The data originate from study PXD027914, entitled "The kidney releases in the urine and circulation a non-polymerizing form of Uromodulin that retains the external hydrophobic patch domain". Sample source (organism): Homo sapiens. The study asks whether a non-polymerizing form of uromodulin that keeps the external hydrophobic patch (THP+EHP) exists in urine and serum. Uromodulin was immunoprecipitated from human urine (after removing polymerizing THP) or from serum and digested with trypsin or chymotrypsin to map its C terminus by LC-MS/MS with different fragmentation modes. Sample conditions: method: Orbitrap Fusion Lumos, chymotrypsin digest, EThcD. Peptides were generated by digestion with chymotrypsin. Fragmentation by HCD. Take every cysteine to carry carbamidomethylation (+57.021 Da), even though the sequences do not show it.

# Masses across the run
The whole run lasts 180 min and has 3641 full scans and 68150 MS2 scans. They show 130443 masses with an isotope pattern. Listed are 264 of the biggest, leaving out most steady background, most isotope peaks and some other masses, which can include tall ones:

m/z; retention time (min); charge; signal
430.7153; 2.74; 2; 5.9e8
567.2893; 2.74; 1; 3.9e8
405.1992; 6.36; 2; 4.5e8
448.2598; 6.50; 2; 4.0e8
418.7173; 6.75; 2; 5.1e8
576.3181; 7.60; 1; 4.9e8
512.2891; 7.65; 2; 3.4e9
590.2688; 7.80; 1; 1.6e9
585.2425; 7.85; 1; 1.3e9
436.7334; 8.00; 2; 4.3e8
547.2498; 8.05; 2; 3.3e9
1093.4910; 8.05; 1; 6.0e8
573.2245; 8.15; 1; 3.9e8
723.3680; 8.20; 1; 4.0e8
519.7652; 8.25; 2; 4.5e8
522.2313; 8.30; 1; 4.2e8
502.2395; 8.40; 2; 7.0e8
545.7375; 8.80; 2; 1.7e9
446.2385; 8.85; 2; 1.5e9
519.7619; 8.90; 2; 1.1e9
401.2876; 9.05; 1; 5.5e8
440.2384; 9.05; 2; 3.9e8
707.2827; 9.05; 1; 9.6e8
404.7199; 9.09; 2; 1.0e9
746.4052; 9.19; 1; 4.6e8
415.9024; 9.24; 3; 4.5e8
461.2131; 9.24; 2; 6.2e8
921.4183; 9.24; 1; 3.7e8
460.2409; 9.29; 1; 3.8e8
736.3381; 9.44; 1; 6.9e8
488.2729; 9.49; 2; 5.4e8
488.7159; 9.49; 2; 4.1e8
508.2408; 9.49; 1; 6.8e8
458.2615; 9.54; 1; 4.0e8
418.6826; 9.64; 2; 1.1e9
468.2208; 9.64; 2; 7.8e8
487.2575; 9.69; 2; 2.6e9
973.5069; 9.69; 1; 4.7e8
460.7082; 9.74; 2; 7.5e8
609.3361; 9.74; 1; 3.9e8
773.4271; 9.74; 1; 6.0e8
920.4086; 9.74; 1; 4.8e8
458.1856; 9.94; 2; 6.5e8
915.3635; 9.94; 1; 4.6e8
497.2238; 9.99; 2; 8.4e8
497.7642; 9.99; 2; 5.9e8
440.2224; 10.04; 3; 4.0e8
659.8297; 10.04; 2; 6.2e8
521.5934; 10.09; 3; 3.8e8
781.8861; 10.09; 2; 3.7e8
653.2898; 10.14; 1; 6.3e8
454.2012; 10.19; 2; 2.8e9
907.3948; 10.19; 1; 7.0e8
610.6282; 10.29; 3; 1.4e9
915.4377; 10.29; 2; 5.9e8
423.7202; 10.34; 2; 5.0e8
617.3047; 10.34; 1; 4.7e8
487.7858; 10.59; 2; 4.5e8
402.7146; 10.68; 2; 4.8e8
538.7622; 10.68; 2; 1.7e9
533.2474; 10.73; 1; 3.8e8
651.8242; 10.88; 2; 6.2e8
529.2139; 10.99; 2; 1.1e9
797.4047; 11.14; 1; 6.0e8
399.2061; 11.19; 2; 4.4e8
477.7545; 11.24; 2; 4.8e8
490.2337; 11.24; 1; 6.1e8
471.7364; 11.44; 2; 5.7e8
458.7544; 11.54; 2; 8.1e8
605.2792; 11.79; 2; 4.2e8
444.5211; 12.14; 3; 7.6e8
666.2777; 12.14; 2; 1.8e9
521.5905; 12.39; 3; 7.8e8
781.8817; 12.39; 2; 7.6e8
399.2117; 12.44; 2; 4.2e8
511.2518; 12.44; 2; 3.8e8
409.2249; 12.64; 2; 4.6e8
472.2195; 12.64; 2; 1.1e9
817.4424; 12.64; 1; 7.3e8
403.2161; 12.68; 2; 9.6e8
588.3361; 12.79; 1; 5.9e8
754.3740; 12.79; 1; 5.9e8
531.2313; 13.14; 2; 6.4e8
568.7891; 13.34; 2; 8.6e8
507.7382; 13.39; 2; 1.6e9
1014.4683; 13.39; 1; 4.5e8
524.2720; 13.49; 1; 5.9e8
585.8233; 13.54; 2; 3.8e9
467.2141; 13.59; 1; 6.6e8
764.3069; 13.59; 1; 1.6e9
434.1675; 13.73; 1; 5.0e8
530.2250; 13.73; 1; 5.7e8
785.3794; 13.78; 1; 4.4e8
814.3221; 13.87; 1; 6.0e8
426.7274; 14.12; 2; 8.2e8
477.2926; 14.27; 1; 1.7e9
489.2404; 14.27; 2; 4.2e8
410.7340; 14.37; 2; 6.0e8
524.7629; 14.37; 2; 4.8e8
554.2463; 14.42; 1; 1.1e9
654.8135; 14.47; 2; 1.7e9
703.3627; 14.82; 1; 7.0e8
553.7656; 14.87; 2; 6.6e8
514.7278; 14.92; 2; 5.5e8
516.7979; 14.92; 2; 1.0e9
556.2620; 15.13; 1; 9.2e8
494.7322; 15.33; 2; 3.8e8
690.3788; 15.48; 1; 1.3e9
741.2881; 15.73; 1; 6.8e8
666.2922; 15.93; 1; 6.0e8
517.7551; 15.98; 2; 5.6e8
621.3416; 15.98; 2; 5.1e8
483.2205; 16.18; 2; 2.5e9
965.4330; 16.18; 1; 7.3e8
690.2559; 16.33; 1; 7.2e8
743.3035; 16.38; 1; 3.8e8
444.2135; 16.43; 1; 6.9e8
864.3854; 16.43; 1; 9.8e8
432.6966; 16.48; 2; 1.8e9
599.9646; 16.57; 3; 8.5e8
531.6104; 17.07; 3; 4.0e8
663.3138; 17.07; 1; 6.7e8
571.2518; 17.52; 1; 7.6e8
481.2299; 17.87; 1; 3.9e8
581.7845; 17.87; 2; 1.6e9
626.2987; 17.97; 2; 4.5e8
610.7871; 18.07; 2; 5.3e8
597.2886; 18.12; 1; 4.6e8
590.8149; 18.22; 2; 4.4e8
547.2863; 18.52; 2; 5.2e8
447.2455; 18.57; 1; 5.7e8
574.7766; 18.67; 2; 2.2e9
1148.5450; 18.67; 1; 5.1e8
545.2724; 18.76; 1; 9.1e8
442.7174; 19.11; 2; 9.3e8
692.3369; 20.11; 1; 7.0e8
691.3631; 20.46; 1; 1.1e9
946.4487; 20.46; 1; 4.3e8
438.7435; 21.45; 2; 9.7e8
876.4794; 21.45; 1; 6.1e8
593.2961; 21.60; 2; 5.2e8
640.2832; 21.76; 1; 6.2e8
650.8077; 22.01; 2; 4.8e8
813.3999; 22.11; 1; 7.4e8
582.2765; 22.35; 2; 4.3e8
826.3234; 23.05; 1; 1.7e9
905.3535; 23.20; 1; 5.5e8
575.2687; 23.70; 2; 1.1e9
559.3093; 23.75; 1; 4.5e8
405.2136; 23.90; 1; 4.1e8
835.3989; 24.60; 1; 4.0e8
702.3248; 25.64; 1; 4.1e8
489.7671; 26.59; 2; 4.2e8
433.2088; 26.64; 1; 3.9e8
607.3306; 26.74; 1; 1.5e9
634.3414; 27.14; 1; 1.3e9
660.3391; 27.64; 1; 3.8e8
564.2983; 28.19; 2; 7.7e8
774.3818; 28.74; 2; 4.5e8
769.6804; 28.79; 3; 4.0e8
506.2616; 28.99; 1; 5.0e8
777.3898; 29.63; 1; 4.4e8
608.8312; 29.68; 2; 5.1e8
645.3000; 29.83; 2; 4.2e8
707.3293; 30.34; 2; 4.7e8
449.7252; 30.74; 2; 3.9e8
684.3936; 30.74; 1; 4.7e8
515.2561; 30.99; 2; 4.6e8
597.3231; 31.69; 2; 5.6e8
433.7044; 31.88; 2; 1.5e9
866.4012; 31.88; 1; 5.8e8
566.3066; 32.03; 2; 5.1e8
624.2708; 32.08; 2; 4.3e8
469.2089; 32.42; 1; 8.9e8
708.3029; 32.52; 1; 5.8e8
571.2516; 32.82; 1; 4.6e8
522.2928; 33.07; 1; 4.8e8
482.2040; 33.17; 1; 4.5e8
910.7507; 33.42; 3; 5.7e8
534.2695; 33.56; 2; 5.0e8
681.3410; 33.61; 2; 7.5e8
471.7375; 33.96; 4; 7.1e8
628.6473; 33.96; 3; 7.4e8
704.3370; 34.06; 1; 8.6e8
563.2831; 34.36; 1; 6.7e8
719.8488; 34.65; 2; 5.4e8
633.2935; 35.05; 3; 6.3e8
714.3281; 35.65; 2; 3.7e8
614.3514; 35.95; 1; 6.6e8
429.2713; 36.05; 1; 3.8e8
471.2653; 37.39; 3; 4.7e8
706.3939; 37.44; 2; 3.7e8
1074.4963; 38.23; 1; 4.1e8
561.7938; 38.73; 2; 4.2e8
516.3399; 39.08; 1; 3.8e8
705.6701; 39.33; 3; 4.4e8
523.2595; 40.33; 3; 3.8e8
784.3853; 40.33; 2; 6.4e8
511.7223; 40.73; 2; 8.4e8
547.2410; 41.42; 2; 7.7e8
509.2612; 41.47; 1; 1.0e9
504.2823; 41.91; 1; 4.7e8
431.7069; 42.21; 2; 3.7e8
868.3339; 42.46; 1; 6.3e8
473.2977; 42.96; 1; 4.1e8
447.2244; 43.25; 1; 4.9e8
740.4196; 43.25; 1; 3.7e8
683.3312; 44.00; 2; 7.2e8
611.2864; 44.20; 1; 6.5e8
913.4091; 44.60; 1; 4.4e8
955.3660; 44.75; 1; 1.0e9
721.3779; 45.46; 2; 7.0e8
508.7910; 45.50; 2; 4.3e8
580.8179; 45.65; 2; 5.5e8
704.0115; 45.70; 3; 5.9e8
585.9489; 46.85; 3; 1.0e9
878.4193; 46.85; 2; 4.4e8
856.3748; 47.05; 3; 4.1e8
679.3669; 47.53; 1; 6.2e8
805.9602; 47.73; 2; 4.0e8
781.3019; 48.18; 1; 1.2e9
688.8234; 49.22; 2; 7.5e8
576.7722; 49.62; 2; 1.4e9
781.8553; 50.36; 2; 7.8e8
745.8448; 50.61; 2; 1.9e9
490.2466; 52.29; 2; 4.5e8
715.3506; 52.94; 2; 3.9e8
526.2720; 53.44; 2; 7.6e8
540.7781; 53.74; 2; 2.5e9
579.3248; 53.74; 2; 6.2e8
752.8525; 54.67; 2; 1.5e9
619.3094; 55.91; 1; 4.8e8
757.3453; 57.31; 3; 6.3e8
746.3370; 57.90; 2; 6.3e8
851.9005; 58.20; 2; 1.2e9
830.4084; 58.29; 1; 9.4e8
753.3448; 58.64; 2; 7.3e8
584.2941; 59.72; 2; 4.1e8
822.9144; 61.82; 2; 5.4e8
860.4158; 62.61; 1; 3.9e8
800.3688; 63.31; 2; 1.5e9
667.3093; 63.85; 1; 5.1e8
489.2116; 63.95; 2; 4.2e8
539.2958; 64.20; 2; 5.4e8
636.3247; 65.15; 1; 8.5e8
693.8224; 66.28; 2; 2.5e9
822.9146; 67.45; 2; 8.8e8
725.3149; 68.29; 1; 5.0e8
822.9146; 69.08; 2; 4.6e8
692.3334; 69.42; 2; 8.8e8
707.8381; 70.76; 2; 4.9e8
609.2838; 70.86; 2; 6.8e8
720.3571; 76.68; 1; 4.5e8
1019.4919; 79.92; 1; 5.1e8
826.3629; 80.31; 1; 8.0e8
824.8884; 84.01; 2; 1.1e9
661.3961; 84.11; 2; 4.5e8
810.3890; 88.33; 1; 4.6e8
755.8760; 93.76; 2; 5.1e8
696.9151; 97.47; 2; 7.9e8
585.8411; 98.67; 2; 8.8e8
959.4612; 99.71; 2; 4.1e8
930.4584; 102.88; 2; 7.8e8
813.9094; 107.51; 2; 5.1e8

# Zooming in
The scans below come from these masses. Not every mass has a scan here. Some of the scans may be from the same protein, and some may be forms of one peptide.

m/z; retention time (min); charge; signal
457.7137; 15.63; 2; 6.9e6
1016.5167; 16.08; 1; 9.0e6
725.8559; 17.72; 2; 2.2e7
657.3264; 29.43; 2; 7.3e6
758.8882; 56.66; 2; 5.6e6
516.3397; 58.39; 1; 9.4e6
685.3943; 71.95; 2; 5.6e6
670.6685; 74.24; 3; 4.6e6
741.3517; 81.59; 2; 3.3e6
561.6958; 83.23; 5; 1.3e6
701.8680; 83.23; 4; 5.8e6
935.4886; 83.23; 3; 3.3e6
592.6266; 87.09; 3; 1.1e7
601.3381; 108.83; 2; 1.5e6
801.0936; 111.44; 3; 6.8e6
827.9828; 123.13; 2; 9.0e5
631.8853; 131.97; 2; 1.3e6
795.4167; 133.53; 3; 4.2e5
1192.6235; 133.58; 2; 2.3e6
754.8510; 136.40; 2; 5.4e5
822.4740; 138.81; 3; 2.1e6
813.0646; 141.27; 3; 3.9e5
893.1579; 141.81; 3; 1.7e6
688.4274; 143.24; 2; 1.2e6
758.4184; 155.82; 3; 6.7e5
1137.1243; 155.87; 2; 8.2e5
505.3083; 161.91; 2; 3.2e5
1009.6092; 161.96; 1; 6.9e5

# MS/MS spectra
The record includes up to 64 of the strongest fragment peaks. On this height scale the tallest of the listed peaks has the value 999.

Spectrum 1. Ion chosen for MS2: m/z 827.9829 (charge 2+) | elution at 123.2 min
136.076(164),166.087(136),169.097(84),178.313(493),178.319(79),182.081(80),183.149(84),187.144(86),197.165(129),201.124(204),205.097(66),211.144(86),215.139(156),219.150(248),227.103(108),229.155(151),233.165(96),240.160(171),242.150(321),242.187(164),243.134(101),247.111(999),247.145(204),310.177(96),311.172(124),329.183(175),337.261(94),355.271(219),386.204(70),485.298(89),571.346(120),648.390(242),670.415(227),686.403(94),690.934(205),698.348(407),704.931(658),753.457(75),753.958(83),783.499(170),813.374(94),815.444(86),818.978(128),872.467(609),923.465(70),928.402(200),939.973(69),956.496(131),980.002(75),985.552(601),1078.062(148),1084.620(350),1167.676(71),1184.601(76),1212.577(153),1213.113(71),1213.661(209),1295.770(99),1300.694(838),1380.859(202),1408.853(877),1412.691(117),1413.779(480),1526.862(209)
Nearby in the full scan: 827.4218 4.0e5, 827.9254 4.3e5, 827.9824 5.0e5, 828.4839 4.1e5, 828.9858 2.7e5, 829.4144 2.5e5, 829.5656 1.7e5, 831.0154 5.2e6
Proposed sequence: KLISEVIGERLGIPM [99%]
Protein: Glycerol-3-phosphate dehydrogenase [NAD(+)], cytoplasmic (GPD1, P21695)
Interpreted peaks:
y2: 247.111
b13: 1408.853
y12: 1300.694
b13(2+): 704.931
y8: 872.467
y9: 985.552
y13: 1413.779
y10: 1084.620
b12(2+): 648.390
b6: 670.415
b3: 355.271
y14: 1526.862
y11: 1213.661
int IS: 201.124
a13: 1380.859
b7: 783.499
b2: 242.187
parent-H2O(2+): 818.978
b5: 571.346
b12: 1295.770
y6: 686.403
b3-H2O: 337.261
y7: 815.444
int IP: 211.144
int IP-CO: 183.149
b14(2+) isotope: 753.958
b14(2+): 753.457

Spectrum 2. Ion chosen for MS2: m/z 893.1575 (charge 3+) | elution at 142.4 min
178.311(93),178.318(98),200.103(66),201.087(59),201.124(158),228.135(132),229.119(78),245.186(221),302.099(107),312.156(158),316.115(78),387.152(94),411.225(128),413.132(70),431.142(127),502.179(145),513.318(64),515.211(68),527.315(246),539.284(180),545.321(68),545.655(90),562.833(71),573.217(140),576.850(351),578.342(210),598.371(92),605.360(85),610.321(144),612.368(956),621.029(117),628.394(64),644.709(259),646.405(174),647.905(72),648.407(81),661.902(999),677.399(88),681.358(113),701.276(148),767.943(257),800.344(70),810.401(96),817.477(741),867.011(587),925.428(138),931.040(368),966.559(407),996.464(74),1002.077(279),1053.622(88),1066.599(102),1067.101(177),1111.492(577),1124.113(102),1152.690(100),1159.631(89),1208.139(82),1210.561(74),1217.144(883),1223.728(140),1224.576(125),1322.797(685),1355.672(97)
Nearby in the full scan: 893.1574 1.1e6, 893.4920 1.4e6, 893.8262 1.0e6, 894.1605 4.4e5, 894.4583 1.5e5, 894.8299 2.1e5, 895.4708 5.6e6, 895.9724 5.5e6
Proposed sequence: LPGHKLPPNVVAVPDVVQAAEDADIL [99%]
Protein: Glycerol-3-phosphate dehydrogenase [NAD(+)], cytoplasmic (GPD1, P21695)
Interpreted peaks:
b13(2+): 661.902
b12(2+): 612.368
b24(2+): 1217.144
b16(2+): 817.477
b13: 1322.797
b17(2+): 867.011
b19(2+): 966.559
b18(2+): 931.040
b11(2+): 576.850
b20(2+): 1002.077
b15(2+): 767.943
b10(2+): 527.315
y2: 245.186
int PDVVQ: 539.284
b21(2+) isotope: 1067.101
b6: 646.405
int DI-CO: 201.124
int VPD: 312.156
int PDVVQA: 610.321
b12: 1223.728
int VQ: 228.135
int VPDV: 411.225
int EDAD: 431.142
int DAD: 302.099
b22(2+): 1124.113
b21(2+): 1066.599
b11: 1152.690
y13: 1355.672
int AAED: 387.152
b23(2+): 1159.631
b10: 1053.622
b24-H2O(2+): 1208.139
int DI: 229.119
int AED: 316.115
int QA: 200.103
b6-H2O: 628.394
int AE: 201.087

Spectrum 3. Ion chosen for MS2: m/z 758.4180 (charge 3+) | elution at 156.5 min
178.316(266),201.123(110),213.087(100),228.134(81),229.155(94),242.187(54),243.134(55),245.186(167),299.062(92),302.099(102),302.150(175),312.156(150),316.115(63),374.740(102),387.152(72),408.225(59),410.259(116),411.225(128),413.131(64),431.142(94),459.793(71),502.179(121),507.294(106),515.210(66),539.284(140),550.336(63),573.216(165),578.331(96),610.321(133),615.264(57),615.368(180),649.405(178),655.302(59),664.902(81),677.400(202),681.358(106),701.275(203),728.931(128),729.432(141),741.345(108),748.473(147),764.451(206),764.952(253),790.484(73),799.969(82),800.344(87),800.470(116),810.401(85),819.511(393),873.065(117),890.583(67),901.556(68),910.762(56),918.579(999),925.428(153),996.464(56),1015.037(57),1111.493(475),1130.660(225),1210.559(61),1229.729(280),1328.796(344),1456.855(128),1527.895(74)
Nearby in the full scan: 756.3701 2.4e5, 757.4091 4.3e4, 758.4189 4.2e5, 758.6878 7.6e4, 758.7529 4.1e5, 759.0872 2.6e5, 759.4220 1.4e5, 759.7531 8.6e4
Relative to scan 2, this peptide measures about 404.22 Da lighter. The peaks in common include scan 2's y2. Moved by the same mass, divided by the ion's charge: that scan's b6 to 242.187 (b2 here), b10 to 649.405 (b6 here), b11 to 748.473 (b7 here), b11(2+) to 374.740 (b7(2+) here), b12 to 819.511 (b8 here).
Proposed sequence: KLPPNVVAVPDVVQAAEDADIL [99%]
Protein: Glycerol-3-phosphate dehydrogenase [NAD(+)], cytoplasmic (GPD1, P21695)
Interpreted peaks:
b9: 918.579
b8: 819.511
b13: 1328.796
b12: 1229.729
b15(2+) isotope: 764.952
b11: 1130.660
b15(2+): 764.451
b12(2+): 615.368
b6: 649.405
y2: 245.186
int VPD: 312.156
b7: 748.473
b14(2+) isotope: 729.432
int PDVVQ: 539.284
int PDVVQA: 610.321
b14(2+): 728.931
int VPDV: 411.225
b14: 1456.855
b16(2+) isotope: 800.470
b8(2+): 410.259
int PPNVV: 507.294
b7(2+): 374.740
int DAD: 302.099
int PD: 213.087
int PPNVVA: 578.331
int EDAD: 431.142
b16(2+): 799.969
int VQ: 228.134
b13(2+): 664.902
b15: 1527.895
int AAED: 387.152
b9(2+): 459.793
b9-NH3: 901.556
a9: 890.583
int AED: 316.115
b5: 550.336
int PPNV: 408.225
b20(2+): 1015.037
b2: 242.187

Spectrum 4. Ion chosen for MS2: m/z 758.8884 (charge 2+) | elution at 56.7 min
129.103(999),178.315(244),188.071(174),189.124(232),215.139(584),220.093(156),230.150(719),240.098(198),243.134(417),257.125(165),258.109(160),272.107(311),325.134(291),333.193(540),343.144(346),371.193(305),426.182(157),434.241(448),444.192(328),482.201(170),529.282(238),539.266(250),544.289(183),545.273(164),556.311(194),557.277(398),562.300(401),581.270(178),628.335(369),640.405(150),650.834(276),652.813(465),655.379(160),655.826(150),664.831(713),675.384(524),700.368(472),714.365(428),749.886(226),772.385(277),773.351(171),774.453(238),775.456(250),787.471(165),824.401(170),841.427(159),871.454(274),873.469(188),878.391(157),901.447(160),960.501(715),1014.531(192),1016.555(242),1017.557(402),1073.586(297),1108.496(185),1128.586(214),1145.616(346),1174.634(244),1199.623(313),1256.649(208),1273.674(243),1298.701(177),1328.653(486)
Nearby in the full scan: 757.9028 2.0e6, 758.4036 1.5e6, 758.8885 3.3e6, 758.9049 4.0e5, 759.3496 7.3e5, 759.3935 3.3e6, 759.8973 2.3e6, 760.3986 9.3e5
Proposed sequence: LEQQN[+0.9840]QVLETKW [30%] or LEQQNQVLETKW isolated at M+1 [10%] or LEQQ[+0.9840]NQVLETKW [10%] or LEQQNQ[+0.9840]VLETKW [10%] or something unlisted [40%]
Protein: Keratin, type II cytoskeletal 73 (KRT73, Q86Y46) (or a close relative), a common contaminant, if the peptide is right
Interpreted peaks (first sequence):
a2: 215.139
y2: 333.193
y3: 434.241
b2: 243.134
b3: 371.193
parent-H2O(2+): 749.886
y9-H2O: 1128.586
y10-H2O: 1256.649
y4-H2O: 545.273

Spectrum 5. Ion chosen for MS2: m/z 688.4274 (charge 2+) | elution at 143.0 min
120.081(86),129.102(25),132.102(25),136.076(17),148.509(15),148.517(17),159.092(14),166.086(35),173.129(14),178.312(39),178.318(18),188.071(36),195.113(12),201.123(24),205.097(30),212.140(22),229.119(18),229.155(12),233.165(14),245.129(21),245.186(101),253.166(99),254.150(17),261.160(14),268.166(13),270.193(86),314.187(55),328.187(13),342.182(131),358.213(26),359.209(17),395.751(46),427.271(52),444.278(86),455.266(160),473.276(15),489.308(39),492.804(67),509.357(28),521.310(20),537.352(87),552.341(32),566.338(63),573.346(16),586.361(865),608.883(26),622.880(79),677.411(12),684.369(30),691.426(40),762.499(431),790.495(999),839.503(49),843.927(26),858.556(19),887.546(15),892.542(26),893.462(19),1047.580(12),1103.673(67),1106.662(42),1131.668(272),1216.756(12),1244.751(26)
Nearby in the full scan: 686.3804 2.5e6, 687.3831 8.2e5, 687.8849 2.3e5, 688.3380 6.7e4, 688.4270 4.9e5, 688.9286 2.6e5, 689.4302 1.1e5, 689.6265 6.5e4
Proposed sequence: LRPGLPGVPPFLL [98%]
Protein: Putative hydrolase DDAH2 (DDAH2, O95865)
Interpreted peaks:
b8: 790.495
y5: 586.361
a8: 762.499
b11: 1131.668
int PPFL: 455.266
int PPF: 342.182
y2: 245.186
b2-NH3: 253.166
b5: 537.352
b9(2+): 444.278
b2: 270.193
imm F: 120.081
b12(2+): 622.880
b10(2+): 492.804
a11: 1103.673
b11(2+): 566.338
y8: 839.503
b8(2+): 395.751
y11: 1106.662
b7: 691.426
y4: 489.308
a5: 509.357
b12: 1244.751
int PFL: 358.213
y1: 132.102
int PF: 245.129
int PGLPGV: 521.310
int PGV: 254.150
b9: 887.546
int FL: 261.160
int FL-CO: 233.165
int PGL: 268.166
int PP: 195.113
a12: 1216.756

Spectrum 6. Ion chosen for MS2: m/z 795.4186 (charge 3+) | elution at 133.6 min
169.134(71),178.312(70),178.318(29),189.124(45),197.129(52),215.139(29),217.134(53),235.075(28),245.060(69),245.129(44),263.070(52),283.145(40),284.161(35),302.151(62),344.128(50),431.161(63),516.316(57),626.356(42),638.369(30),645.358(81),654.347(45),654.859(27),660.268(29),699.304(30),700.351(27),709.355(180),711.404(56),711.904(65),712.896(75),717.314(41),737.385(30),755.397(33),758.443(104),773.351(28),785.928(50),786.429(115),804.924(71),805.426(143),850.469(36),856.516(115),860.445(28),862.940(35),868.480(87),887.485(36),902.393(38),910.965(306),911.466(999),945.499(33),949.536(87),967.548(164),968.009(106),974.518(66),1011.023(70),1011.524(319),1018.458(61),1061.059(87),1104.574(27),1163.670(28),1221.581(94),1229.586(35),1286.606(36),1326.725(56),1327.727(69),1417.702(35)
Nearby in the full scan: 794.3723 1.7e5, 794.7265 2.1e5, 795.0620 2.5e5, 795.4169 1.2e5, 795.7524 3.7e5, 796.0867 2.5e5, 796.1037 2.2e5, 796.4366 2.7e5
Proposed sequence: [-17.0265]-QKLSDVTLVPVSCSELEKAGAGL [99%]
Protein: Putative hydrolase DDAH2 (DDAH2, O95865)
Interpreted peaks:
y14(2+): 709.355
b9: 967.548
y8: 758.443
y12: 1221.581
b9-H2O: 949.536
b8: 868.480
y7: 645.358
y10: 974.518
y6: 516.316
b6: 654.347
y2: 189.124
a6: 626.356
b8-H2O: 850.469
y9: 887.485
int PVS: 284.161
y14: 1417.702
b7: 755.397
b7-H2O: 737.385
int PVSCSE: 660.268
b11: 1163.670
y14-H2O(2+): 700.351

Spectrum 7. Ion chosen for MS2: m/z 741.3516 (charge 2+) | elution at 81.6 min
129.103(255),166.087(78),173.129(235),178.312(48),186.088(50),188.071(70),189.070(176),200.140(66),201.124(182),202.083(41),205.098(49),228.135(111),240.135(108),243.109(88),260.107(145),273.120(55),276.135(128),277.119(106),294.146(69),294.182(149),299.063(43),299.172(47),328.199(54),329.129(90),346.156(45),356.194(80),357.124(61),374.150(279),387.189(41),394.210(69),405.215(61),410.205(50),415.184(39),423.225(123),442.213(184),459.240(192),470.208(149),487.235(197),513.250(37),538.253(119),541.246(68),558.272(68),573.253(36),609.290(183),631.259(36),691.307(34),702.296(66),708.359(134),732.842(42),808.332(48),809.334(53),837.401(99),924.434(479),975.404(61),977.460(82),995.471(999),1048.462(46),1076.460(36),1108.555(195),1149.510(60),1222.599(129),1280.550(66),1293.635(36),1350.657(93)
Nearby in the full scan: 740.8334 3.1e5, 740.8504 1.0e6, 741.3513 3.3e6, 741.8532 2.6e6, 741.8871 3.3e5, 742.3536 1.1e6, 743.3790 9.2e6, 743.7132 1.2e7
Proposed sequence: MGANIASEVADEKF [99%]
Protein: Glycerol-3-phosphate dehydrogenase [NAD(+)], cytoplasmic (GPD1, P21695)
Interpreted peaks:
y9: 995.471
y8: 924.434
b4: 374.150
b5: 487.235
y10: 1108.555
a5: 459.240
y5: 609.290
b2: 189.070
y2: 294.182
b5-NH3: 470.208
b3: 260.107
y6: 708.359
y11: 1222.599
y3: 423.225
y4: 538.253
int NI: 228.135
y7: 837.401
y13: 1350.657
int GAN: 243.109
y9-H2O: 977.460
int GANI: 356.194
y1: 166.087
b6: 558.272
b6-NH3: 541.246
int NI-CO: 200.140
y3-H2O: 405.215
b4-NH3: 357.124
int AN: 186.088
int ANI: 299.172
a4: 346.156
parent-NH3(2+): 732.842
int ASEV: 387.189
int EVAD: 415.184
y12: 1293.635

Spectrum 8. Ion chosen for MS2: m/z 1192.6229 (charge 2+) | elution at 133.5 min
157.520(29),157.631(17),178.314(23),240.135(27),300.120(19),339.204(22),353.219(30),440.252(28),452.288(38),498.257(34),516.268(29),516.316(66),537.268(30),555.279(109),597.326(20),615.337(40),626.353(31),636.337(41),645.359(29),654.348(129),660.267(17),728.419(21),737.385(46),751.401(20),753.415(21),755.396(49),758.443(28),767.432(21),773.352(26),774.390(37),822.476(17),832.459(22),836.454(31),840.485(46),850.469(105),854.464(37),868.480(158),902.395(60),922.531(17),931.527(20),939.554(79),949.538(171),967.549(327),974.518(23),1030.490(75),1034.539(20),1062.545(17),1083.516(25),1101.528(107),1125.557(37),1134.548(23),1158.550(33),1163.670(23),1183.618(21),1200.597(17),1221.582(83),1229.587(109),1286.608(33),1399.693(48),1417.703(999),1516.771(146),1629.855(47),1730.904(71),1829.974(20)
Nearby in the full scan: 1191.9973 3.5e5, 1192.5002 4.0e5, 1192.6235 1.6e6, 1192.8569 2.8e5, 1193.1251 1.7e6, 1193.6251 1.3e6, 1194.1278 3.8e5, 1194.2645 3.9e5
Same neutral mass as scan 6, in a different charge state and at about the same time. Shared peaks include scan 6's b9, b11, y6, y7, y8, y10, y12 and y14.
Proposed sequence: [-17.0265]-QKLSDVTLVPVSCSELEKAGAGL [99%]
Protein: Putative hydrolase DDAH2 (DDAH2, O95865)
Interpreted peaks:
y14: 1417.703
b9: 967.549
b9-H2O: 949.538
b8: 868.480
y15: 1516.771
b6: 654.348
b5: 555.279
b8-H2O: 850.469
y12: 1221.582
a9: 939.554
y17: 1730.904
y6: 516.316
b7: 755.396
y14-H2O: 1399.693
y16: 1629.855
a8: 840.485
b7-H2O: 737.385
b6-H2O: 636.337
a6: 626.353
b5-H2O: 537.268
b3: 353.219
y7: 645.359
y8: 758.443
b4: 440.252
b2: 240.135
b11: 1163.670
y10: 974.518
y11: 1134.548
parent-H2O(2+): 1183.618
y18: 1829.974
b19(2+): 1034.539
int PVSCSE: 660.267

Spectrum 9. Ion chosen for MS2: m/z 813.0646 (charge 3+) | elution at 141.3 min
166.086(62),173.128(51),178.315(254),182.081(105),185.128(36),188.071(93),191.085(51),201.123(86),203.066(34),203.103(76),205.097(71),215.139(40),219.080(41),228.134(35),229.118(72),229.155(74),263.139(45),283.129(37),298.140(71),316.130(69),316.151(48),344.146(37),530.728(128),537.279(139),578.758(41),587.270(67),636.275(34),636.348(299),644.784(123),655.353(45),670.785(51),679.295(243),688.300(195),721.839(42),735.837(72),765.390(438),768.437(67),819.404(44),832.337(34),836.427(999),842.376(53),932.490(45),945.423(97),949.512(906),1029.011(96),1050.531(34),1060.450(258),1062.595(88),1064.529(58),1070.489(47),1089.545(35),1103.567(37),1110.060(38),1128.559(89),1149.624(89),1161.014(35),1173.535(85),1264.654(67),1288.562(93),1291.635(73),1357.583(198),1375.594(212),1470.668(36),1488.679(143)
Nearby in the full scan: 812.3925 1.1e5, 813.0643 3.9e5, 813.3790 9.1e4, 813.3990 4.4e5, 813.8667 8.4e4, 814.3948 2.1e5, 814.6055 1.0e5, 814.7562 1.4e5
Proposed sequence: SMDNNRNLDLDSIIAEVRAQY [99%]
Protein: Keratin, type II cytoskeletal 73 (KRT73, Q86Y46) (or a close relative), a common contaminant
Interpreted peaks:
y7: 836.427
y8: 949.512
y6: 765.390
y5: 636.348
b9: 1060.450
b12-H2O(2+): 679.295
b12: 1375.594
b12-H2O: 1357.583
b12(2+): 688.300
b13: 1488.679
y4: 537.279
b9(2+): 530.728
b11(2+): 644.784
y1: 182.081
b8: 945.423
b18(2+): 1029.011
b11: 1288.562
b20(2+): 1128.559
y10: 1149.624
y9: 1062.595
int SI: 201.123
b10: 1173.535
b13-H2O(2+): 735.837
int LD: 229.118
int LDS-H2O: 298.140
y11: 1264.654
b10(2+): 587.270
b19(2+): 1064.529
a2: 191.085
int SI-CO: 173.128
int LDS: 316.151
y8-NH3: 932.490
y7-NH3: 819.404
b2: 219.080
b10-NH3(2+): 578.758
y19(2+): 1110.060
int DLD: 344.146
int IA: 185.128
b13-H2O: 1470.668
int NL: 228.134
int DS: 203.066
b11-NH3(2+): 636.275
b7: 832.337

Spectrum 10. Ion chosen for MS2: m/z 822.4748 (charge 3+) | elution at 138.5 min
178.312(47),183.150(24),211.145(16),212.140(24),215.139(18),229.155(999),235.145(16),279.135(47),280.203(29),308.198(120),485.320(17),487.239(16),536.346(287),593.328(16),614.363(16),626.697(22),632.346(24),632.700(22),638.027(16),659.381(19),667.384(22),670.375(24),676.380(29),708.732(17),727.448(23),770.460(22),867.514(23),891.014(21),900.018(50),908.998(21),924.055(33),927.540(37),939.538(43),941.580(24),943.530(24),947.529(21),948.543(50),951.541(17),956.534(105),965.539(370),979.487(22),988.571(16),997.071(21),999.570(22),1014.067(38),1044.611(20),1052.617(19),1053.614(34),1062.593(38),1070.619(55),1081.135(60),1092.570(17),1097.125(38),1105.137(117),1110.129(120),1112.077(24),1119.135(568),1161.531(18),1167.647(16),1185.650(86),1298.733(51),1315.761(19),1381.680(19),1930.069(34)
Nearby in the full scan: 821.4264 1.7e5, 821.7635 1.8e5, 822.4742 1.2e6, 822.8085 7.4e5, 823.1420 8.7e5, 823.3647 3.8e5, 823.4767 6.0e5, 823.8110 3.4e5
Proposed sequence: no confident match

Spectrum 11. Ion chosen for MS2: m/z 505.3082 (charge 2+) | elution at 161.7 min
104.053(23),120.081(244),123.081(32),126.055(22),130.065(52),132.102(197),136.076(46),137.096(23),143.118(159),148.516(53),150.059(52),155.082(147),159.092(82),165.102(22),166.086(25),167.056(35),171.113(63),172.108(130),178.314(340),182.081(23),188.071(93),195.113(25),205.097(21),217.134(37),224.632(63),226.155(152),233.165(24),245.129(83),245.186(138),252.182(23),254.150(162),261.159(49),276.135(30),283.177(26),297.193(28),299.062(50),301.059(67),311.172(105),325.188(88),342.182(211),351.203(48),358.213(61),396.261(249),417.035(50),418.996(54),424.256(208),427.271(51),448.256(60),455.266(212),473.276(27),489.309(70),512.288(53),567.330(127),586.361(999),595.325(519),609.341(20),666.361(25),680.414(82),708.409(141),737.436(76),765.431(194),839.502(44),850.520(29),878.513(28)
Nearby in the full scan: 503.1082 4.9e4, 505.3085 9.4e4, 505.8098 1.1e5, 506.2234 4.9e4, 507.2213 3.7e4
Compared with scan 5, the neutral mass is about 366.24 Da lighter. Recurring here: that scan's y1, y2, y4, y5 and y8. Moved by the same mass: that scan's b5 to 171.113 (b2 here), b7 to 325.188 (b4 here), b8 to 424.256 (b5 here), b11 to 765.431 (b8 here), b12 to 878.513 (b9 here).
Proposed sequence: GLPGVPPFLL [99%]
Protein: Putative hydrolase DDAH2 (DDAH2, O95865)
Interpreted peaks:
y5: 586.361
int PGVPPF: 595.325
a5: 396.261
imm F: 120.081
int PPFL: 455.266
int PPF: 342.182
b5: 424.256
y1: 132.102
b8: 765.431
int PGV: 254.150
a2: 143.118
y2: 245.186
b4: 325.188
a8: 737.436
y4: 489.309
b2: 171.113
int PFL: 358.213
int PGVPP: 448.256
int PGVP: 351.203
y8: 839.502
a9: 850.520
a4: 297.193
b9: 878.513

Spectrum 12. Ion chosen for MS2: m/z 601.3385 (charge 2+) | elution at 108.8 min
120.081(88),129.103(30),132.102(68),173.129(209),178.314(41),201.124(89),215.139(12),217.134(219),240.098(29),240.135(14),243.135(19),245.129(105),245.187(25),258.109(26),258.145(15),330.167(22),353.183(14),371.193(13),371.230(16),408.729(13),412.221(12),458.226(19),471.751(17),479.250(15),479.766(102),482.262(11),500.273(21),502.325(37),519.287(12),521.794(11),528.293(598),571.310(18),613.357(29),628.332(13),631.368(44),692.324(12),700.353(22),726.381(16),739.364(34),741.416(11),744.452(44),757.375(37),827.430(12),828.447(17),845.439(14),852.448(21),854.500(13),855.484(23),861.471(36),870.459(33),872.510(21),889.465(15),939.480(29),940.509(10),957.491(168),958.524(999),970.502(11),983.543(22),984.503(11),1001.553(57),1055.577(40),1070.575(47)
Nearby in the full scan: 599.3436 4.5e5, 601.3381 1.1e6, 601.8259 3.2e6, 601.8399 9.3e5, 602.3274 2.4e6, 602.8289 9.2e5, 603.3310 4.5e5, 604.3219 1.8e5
Proposed sequence: SIEQLEKELL [99%]
Protein: Glycerol-3-phosphate dehydrogenase [NAD(+)], cytoplasmic (GPD1, P21695)
Interpreted peaks:
a2: 173.129
b8: 957.491
b2: 201.124
y1: 132.102
y8: 1001.553
b9: 1070.575
y6: 744.452
y5: 631.368
y4: 502.325
y5-H2O: 613.357
b8-H2O: 939.480
y2: 245.187
y7-NH3: 855.484
b6: 700.353
b3: 330.167
y8-H2O: 983.543
int LEKE: 500.273
y7: 872.510
b4: 458.226
b5: 571.310
b7: 828.447
int LEK: 371.230
b8(2+): 479.250
int IEQ-H2O: 353.183
int IEQ: 371.193
y7-H2O: 854.500

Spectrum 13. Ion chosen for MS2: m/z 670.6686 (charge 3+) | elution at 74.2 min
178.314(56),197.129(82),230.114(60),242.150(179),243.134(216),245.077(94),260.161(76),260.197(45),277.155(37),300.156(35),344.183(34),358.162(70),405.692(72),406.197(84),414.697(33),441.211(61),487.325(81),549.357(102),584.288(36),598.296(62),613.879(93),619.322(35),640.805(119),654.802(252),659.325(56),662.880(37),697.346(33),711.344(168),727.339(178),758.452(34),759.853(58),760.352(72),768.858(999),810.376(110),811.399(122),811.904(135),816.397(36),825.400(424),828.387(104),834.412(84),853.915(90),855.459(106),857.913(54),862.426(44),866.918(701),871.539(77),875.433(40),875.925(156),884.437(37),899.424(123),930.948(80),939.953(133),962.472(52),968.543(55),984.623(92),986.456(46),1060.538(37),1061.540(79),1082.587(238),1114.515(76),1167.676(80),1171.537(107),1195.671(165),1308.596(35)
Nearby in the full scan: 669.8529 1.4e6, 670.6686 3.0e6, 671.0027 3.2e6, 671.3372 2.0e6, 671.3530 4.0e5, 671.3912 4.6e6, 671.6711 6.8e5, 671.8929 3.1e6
Proposed sequence: not identified

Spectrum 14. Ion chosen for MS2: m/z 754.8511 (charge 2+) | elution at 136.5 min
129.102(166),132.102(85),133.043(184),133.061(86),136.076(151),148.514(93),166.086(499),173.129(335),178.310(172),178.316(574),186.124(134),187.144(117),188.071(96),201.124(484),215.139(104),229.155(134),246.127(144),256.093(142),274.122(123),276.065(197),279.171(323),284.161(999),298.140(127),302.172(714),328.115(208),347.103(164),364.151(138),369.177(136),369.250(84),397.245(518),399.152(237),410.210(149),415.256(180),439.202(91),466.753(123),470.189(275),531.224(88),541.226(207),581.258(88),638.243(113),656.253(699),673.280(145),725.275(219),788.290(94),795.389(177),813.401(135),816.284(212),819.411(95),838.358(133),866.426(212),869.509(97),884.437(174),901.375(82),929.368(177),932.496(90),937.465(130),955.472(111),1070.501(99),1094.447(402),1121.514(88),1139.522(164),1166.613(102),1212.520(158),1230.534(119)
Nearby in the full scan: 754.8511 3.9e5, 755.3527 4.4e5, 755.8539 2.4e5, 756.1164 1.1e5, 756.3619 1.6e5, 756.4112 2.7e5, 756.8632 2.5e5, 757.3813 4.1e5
Proposed sequence: SLTLPDDAAADCLF [99%]
Protein: Putative hydrolase DDAH2 (DDAH2, O95865)
Interpreted peaks:
b3-H2O: 284.161
b3: 302.172
b4-H2O: 397.245
y1: 166.086
b2: 201.124
y10: 1094.447
a2: 173.129
y2: 279.171
int PDDAA: 470.189
int PDDA: 399.152
b9-H2O: 866.426
int PDD: 328.115
int PDDAAA: 541.226
int DC: 276.065
imm C(cam): 133.043
b4: 415.256
b8-H2O: 795.389
b9: 884.437
int ADC: 347.103
b12-H2O: 1212.520
int CL-CO: 246.127
b8: 813.401
b10-H2O: 937.465
int CL: 274.122
b12: 1230.534
int LT-CO: 187.144
b10: 955.472
int LT: 215.139
b11: 1070.501
y3: 439.202

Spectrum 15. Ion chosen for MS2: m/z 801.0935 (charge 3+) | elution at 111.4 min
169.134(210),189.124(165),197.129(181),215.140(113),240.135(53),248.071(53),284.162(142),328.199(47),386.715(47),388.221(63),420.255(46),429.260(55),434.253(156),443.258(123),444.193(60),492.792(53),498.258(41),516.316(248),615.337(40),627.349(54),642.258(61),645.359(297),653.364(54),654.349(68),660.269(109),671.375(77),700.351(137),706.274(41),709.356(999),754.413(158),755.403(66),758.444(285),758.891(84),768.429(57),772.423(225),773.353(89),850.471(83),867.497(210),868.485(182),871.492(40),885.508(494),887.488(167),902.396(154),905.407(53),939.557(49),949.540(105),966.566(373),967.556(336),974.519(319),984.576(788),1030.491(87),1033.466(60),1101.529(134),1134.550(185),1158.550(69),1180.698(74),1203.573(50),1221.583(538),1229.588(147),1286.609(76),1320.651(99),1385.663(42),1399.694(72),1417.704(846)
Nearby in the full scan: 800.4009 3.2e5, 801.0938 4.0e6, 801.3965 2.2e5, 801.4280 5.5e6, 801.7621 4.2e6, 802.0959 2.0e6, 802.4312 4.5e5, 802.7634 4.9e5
Relative to scan 6, the neutral mass is about 17.02 Da heavier. Shared peaks include scan 6's y6, y7, y8, y9, y10, y12, y14 and y14(2+). Moved by the same mass: that scan's b6 to 671.375, b7 to 772.423, b8 to 885.508, b9 to 984.576, b11 to 1180.698.
Proposed sequence: QKLSDVTLVPVSCSELEKAGAGL [99%]
Protein: Putative hydrolase DDAH2 (DDAH2, O95865)
Interpreted peaks:
y14(2+): 709.356
y14: 1417.704
b9: 984.576
y12: 1221.583
b8: 885.508
b9-H2O: 966.566
b9-NH3: 967.556
y10: 974.519
y7: 645.359
y8: 758.444
y6: 516.316
b7: 772.423
b8-H2O: 867.497
int VP-CO: 169.134
y11: 1134.550
b8-NH3: 868.485
int VP: 197.129
y9: 887.488
y2: 189.124
b7-H2O: 754.413
b8-H2O(2+): 434.253
int PVS: 284.162
y14-H2O(2+): 700.351
b8(2+): 443.258
int TL: 215.140
int PVSCSE: 660.269
y13: 1320.651
y15(2+): 758.891
b6: 671.375
b11: 1180.698
y14-H2O: 1399.694
b6-NH3: 654.349
b7-NH3: 755.403
y5: 388.221
int PVSC: 444.193
b6-H2O: 653.364
y7-H2O: 627.349
b9(2+): 492.792
b2-NH3: 240.135
int SC: 248.071
y12-H2O: 1203.573
b7(2+): 386.715
int KAGA: 328.199

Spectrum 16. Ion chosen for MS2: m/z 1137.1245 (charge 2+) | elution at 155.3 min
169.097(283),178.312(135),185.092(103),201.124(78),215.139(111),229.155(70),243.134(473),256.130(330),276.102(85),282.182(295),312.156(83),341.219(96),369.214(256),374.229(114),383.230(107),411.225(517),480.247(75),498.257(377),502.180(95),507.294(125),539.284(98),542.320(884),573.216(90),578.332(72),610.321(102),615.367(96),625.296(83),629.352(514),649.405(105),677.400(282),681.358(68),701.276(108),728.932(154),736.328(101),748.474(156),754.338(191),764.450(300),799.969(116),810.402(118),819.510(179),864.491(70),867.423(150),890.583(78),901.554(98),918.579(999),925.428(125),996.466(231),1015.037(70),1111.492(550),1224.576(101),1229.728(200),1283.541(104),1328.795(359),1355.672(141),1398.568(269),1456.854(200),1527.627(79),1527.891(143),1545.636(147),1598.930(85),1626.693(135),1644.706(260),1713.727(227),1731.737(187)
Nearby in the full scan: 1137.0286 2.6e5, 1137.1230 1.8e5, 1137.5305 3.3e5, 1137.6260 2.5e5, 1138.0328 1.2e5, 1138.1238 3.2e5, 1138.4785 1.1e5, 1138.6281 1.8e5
The same neutral mass as scan 3, in a different charge state. Recurring here: scan 3's b12(2+), b13, b14, b14(2+), b15, b15(2+), b16(2+) and b20(2+).
Proposed sequence: KLPPNVVAVPDVVQAAEDADIL [99%]
Protein: Glycerol-3-phosphate dehydrogenase [NAD(+)], cytoplasmic (GPD1, P21695)
Interpreted peaks:
b9: 918.579
int VPDV: 411.225
b13: 1328.795
b15(2+): 764.450
b12: 1229.728
b14: 1456.854
b8: 819.510
b7: 748.474
b14(2+): 728.932
b15: 1527.891
y13: 1355.672
int PPNVV: 507.294
b16(2+): 799.969
b6: 649.405
int PDVVQA: 610.321
b9-NH3: 901.554
int PDVVQ: 539.284
b12(2+): 615.367
b16: 1598.930
int VPD: 312.156
a9: 890.583
int PPNVVA: 578.332
b17(2+): 864.491
b20(2+): 1015.037

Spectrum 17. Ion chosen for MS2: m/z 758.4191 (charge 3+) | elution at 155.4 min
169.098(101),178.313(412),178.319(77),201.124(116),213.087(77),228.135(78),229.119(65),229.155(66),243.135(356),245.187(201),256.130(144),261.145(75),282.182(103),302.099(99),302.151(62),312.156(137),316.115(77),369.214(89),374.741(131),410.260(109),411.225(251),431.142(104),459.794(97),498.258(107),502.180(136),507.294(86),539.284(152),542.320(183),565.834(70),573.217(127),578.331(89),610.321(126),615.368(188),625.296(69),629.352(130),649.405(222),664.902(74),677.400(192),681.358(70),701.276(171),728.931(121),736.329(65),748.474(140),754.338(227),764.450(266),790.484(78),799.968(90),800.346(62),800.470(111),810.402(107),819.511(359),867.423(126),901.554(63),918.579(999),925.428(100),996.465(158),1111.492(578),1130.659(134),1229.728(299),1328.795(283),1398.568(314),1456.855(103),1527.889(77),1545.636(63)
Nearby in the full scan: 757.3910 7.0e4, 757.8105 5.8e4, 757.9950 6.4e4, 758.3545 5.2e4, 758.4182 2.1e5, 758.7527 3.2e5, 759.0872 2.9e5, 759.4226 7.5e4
The same neutral mass as scan 16, at another charge and at about the same time. Shared peaks include that scan's b12, b12(2+), b13, b14, b14(2+), b15, b15(2+) and b16(2+).
Proposed sequence: KLPPNVVAVPDVVQAAEDADIL [99%]
Protein: Glycerol-3-phosphate dehydrogenase [NAD(+)], cytoplasmic (GPD1, P21695)
Interpreted peaks:
b9: 918.579
b8: 819.511
b12: 1229.728
b13: 1328.795
b15(2+): 764.450
int VPDV: 411.225
b6: 649.405
y2: 245.187
b12(2+): 615.368
int PDVVQ: 539.284
b7: 748.474
int VPD: 312.156
b11: 1130.659
b7(2+): 374.741
int PDVVQA: 610.321
b14(2+): 728.931
b16(2+) isotope: 800.470
b8(2+): 410.260
int EDAD: 431.142
b14: 1456.855
int DAD: 302.099
b9(2+): 459.794
b16(2+): 799.968
int PPNVVA: 578.331
int PPNVV: 507.294
int AED: 316.115
b15: 1527.889
b13(2+): 664.902
b11(2+): 565.834
b9-NH3: 901.554

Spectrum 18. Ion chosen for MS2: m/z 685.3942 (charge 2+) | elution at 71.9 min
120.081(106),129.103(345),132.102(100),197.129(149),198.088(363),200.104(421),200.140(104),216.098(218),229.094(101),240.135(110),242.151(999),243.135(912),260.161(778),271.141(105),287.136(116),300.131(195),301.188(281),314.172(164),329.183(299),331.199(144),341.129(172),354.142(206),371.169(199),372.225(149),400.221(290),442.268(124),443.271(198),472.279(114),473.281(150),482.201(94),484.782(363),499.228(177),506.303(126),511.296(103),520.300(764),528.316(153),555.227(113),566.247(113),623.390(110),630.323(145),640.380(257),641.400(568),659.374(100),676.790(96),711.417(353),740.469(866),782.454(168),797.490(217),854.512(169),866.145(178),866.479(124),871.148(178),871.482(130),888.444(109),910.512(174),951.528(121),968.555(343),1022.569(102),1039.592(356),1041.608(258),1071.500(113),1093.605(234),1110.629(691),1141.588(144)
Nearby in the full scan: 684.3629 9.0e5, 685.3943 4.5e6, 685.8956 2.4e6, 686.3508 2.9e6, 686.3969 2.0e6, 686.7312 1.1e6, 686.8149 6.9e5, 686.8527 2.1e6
Proposed sequence: GSAIAKIVGGNAAQL [99%]
Protein: Glycerol-3-phosphate dehydrogenase [NAD(+)], cytoplasmic (GPD1, P21695)
Interpreted peaks:
y2-H2O: 242.151
y2-NH3: 243.135
b8: 740.469
y2: 260.161
b12(2+): 520.300
b13: 1110.629
b7: 641.400
int AQ: 200.104
b11(2+): 484.782
b3-H2O: 198.088
b12: 1039.592
b11: 968.555
b4: 329.183
b5: 400.221
a4: 301.188
y11: 1041.608
b13-NH3: 1093.605
b3: 216.098
b9: 797.490
int GGNA: 300.131
b10: 854.512
y3-NH3: 314.172
b6: 528.316
a5: 372.225
y7: 630.323
y3: 331.199
b11-NH3: 951.528
b7-H2O: 623.390
int AAQ: 271.141
int AK: 200.140
b12-NH3: 1022.569
int GGN: 229.094
y1: 132.102

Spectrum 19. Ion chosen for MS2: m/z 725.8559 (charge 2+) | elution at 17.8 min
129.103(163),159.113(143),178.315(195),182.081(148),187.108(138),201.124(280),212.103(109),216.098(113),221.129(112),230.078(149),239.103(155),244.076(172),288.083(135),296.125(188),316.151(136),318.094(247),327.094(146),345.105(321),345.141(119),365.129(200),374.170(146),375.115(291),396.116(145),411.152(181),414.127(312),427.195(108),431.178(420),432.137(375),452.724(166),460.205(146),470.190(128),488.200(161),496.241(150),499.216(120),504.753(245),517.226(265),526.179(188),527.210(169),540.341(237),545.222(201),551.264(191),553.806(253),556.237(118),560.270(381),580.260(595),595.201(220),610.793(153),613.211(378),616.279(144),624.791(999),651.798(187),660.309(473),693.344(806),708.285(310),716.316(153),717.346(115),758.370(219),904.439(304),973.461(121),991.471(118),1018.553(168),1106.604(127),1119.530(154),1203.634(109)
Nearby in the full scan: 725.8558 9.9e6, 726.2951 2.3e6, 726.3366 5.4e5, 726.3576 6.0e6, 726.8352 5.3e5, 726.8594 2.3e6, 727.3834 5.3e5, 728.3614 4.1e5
Proposed sequence: HRGGGDLPNSQEAL [99%]
Protein: Putative hydrolase DDAH2 (DDAH2, O95865)
Interpreted peaks:
b12(2+): 624.791
b7: 693.344
b6: 580.260
b13(2+): 660.309
b11(2+): 560.270
b9: 904.439
y7: 758.370
b11-H2O(2+): 551.264
b13-NH3(2+): 651.798
b9(2+): 452.724
b11: 1119.530
b10(2+): 496.241
int GGD: 230.078
b12-NH3(2+): 616.279
b10-H2O: 973.461
int SQE: 345.141
b10: 991.471
int PNSQE: 556.237
parent-NH3(2+): 717.346
int PNSQ: 427.195

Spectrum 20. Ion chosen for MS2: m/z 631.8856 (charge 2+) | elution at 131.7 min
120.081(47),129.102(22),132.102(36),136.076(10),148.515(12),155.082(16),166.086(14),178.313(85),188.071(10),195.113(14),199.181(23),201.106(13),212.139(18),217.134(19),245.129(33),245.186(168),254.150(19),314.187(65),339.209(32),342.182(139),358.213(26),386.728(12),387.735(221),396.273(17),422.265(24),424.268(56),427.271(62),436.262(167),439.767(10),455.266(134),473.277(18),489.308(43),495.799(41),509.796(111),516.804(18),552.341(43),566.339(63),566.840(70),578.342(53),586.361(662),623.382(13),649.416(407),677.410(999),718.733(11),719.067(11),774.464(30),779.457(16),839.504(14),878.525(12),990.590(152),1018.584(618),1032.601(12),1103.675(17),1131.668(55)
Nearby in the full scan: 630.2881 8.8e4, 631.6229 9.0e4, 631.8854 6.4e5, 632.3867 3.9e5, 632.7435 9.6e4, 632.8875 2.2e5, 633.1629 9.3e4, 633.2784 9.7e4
Compared with scan 5, the neutral mass is about 113.08 Da lighter. The peaks in common include that scan's y1, y2, y4, y5 and y8. Moved by the same mass, divided by the ion's charge: scan 5's b5 to 424.268 (b4 here), b7 to 578.342 (b6 here), b8 to 677.410 (b7 here), b8(2+) to 339.209 (b7(2+) here), b9 to 774.464 (b8 here).
Proposed sequence: RPGLPGVPPFLL [98%]
Protein: Putative hydrolase DDAH2 (DDAH2, O95865)
Interpreted peaks:
b7: 677.410
y5: 586.361
b10: 1018.584
a7: 649.416
b8(2+): 387.735
y2: 245.186
b9(2+): 436.262
a10: 990.590
int PPF: 342.182
int PPFL: 455.266
b10(2+): 509.796
b11(2+) isotope: 566.840
b11(2+): 566.339
b4: 424.268
b11: 1131.668
b6: 578.342
imm F: 120.081
y4: 489.308
y1: 132.102
int PF: 245.129
b7(2+): 339.209
b8: 774.464
int PFL: 358.213
int PGV: 254.150
int PF-CO: 217.134
a11: 1103.675
a4: 396.273
int PG: 155.082
y8: 839.504
int PP: 195.113

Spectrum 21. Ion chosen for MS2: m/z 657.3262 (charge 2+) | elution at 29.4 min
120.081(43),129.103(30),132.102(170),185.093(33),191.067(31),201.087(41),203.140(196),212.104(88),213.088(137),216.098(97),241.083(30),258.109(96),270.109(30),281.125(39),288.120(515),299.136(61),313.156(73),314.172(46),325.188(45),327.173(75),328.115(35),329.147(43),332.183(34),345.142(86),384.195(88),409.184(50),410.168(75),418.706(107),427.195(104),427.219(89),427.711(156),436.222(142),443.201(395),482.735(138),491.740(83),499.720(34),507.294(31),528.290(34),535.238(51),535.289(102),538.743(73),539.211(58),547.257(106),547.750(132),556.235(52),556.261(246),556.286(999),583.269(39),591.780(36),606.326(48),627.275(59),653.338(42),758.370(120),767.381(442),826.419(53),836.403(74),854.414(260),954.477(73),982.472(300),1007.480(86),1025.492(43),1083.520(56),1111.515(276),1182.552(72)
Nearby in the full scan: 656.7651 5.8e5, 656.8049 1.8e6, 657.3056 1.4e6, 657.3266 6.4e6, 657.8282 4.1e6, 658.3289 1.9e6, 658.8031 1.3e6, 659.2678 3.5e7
Relative to scan 19, this peptide measures about 137.06 Da lighter. Shared peaks include that scan's y7. Shifted by that mass, divided by the ion's charge: that scan's b6 to 443.201 (b5 here), b7 to 556.286 (b6 here), b9 to 767.381 (b8 here), b9(2+) to 384.195 (b8(2+) here), b10 to 854.414 (b9 here).
Proposed sequence: RGGGDLPNSQEAL [99%]
Protein: Putative hydrolase DDAH2 (DDAH2, O95865)
Interpreted peaks:
b6: 556.286
b8: 767.381
b5: 443.201
b10: 982.472
b11: 1111.515
b9: 854.414
b11(2+): 556.261
y2: 203.140
y1: 132.102
b9(2+): 427.711
b10-H2O(2+): 482.735
b11-NH3(2+): 547.750
y7: 758.370
b9-H2O(2+): 418.706
b11-H2O(2+): 547.257
int PNSQ: 427.195
int SQ: 216.098
int QE: 258.109
int PN: 212.104
b8(2+): 384.195
int SQE: 345.142
b10(2+): 491.740
b7(2+): 327.173
b9-H2O: 836.403
a10: 954.477
b12: 1182.552
int PNS: 299.136
int PNSQEA: 627.275
a11: 1083.520
a9: 826.419
int PNSQE: 556.235
y3-H2O: 314.172
int LPN: 325.188
y10-H2O: 1025.492
int QEA: 329.147
b7: 653.338
int EA: 201.087
int PNS-H2O: 281.125
b12-NH3(2+): 583.269
b12(2+): 591.780
a6: 528.290
y3: 332.183

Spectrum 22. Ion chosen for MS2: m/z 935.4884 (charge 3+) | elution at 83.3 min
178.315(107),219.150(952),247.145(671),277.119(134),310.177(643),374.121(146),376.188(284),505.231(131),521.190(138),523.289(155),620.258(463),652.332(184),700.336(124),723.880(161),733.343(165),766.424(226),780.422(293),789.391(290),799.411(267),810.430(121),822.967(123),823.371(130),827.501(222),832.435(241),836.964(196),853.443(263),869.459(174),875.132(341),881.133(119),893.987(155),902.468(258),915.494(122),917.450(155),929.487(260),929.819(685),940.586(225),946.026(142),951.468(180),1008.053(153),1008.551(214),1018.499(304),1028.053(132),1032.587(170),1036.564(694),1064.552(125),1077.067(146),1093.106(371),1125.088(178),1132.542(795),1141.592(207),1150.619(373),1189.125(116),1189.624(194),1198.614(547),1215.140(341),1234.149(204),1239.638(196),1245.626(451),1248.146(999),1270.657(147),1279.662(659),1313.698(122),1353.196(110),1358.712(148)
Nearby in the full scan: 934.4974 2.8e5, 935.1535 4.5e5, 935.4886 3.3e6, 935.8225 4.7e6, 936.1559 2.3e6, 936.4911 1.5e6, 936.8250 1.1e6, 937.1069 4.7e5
Proposed sequence: VFEEDIGGKKLTEIINTQHENVKY [99%]
Protein: Glycerol-3-phosphate dehydrogenase [NAD(+)], cytoplasmic (GPD1, P21695)
Interpreted peaks:
b22(2+): 1248.146
a2: 219.150
y9: 1132.542
y18(2+): 1036.564
parent-NH3(3+): 929.819
b2: 247.145
y22(2+): 1279.662
y2: 310.177
b21(2+): 1198.614
b5: 620.258
y10: 1245.626
y20(2+): 1150.619
y19(2+): 1093.106
y21(2+): 1215.140
y8: 1018.499
b14(2+): 780.422
y6: 789.391
b3: 376.188
y22(3+): 853.443
parent-H2O(3+): 929.487
y23(3+): 902.468
y17(2+) isotope: 1008.551
b20(2+): 1141.592
b22-NH3(2+): 1239.638
b15(2+): 836.964
y5: 652.332
b6: 733.343
b13(2+): 723.880
y4: 523.289
y7: 917.450
b16(2+): 893.987
y17(2+): 1008.053
y11: 1358.712
y22-H2O(2+): 1270.657
b19(2+): 1077.067
int EED: 374.121
int FEED: 521.190
int FE: 277.119
y18-NH3(2+): 1028.053
b4: 505.231
y15(2+): 915.494
y21(3+): 810.430
y23(2+): 1353.196

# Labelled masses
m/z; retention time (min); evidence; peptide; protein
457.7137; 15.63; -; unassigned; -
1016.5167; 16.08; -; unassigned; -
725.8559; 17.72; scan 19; HRGGGDLPNSQEAL; DDAH2
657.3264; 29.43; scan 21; RGGGDLPNSQEAL; DDAH2
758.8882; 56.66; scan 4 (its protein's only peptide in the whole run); LEQQN[+0.9840]QVLETKW (only a guess); KRT73 (or a close relative), a contaminant, if the peptide is right (rests on one peptide)
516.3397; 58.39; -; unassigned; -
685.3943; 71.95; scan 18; GSAIAKIVGGNAAQL; GPD1
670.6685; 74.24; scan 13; unassigned; -
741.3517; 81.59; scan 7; MGANIASEVADEKF; GPD1
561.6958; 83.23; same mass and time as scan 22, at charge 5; VFEEDIGGKKLTEIINTQHENVKY; GPD1
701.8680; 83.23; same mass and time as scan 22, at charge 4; VFEEDIGGKKLTEIINTQHENVKY; GPD1
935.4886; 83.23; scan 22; VFEEDIGGKKLTEIINTQHENVKY; GPD1
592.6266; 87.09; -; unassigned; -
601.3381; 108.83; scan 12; SIEQLEKELL; GPD1
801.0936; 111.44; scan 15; QKLSDVTLVPVSCSELEKAGAGL; DDAH2
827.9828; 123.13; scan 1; KLISEVIGERLGIPM; GPD1
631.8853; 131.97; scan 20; RPGLPGVPPFLL; DDAH2
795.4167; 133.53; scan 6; [-17.0265]-QKLSDVTLVPVSCSELEKAGAGL; DDAH2
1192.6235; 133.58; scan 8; [-17.0265]-QKLSDVTLVPVSCSELEKAGAGL; DDAH2
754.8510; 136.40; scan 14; SLTLPDDAAADCLF; DDAH2
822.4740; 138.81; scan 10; unassigned; -
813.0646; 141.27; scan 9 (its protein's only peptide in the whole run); SMDNNRNLDLDSIIAEVRAQY; KRT73 (or a close relative), a contaminant (rests on one peptide)
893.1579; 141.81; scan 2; LPGHKLPPNVVAVPDVVQAAEDADIL; GPD1
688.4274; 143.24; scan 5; LRPGLPGVPPFLL; DDAH2
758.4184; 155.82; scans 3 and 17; KLPPNVVAVPDVVQAAEDADIL; GPD1
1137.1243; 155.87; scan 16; KLPPNVVAVPDVVQAAEDADIL; GPD1
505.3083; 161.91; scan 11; GLPGVPPFLL; DDAH2
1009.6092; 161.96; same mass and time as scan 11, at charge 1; GLPGVPPFLL; DDAH2

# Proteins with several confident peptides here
- Scans 1, 2, 3, 7, 12, 16, 17, 18 and 22: 7 peptides of Glycerol-3-phosphate dehydrogenase [NAD(+)], cytoplasmic (GPD1, P21695). These scans cover residues 15-29, 40-89, 130-144, 148-161 and 283-292 of its 349 residues.
- Scans 5, 6, 8, 11, 14, 15, 19, 20 and 21: 7 peptides of Putative hydrolase DDAH2 (DDAH2, O95865). These scans cover residues 209-272 of its 285 residues.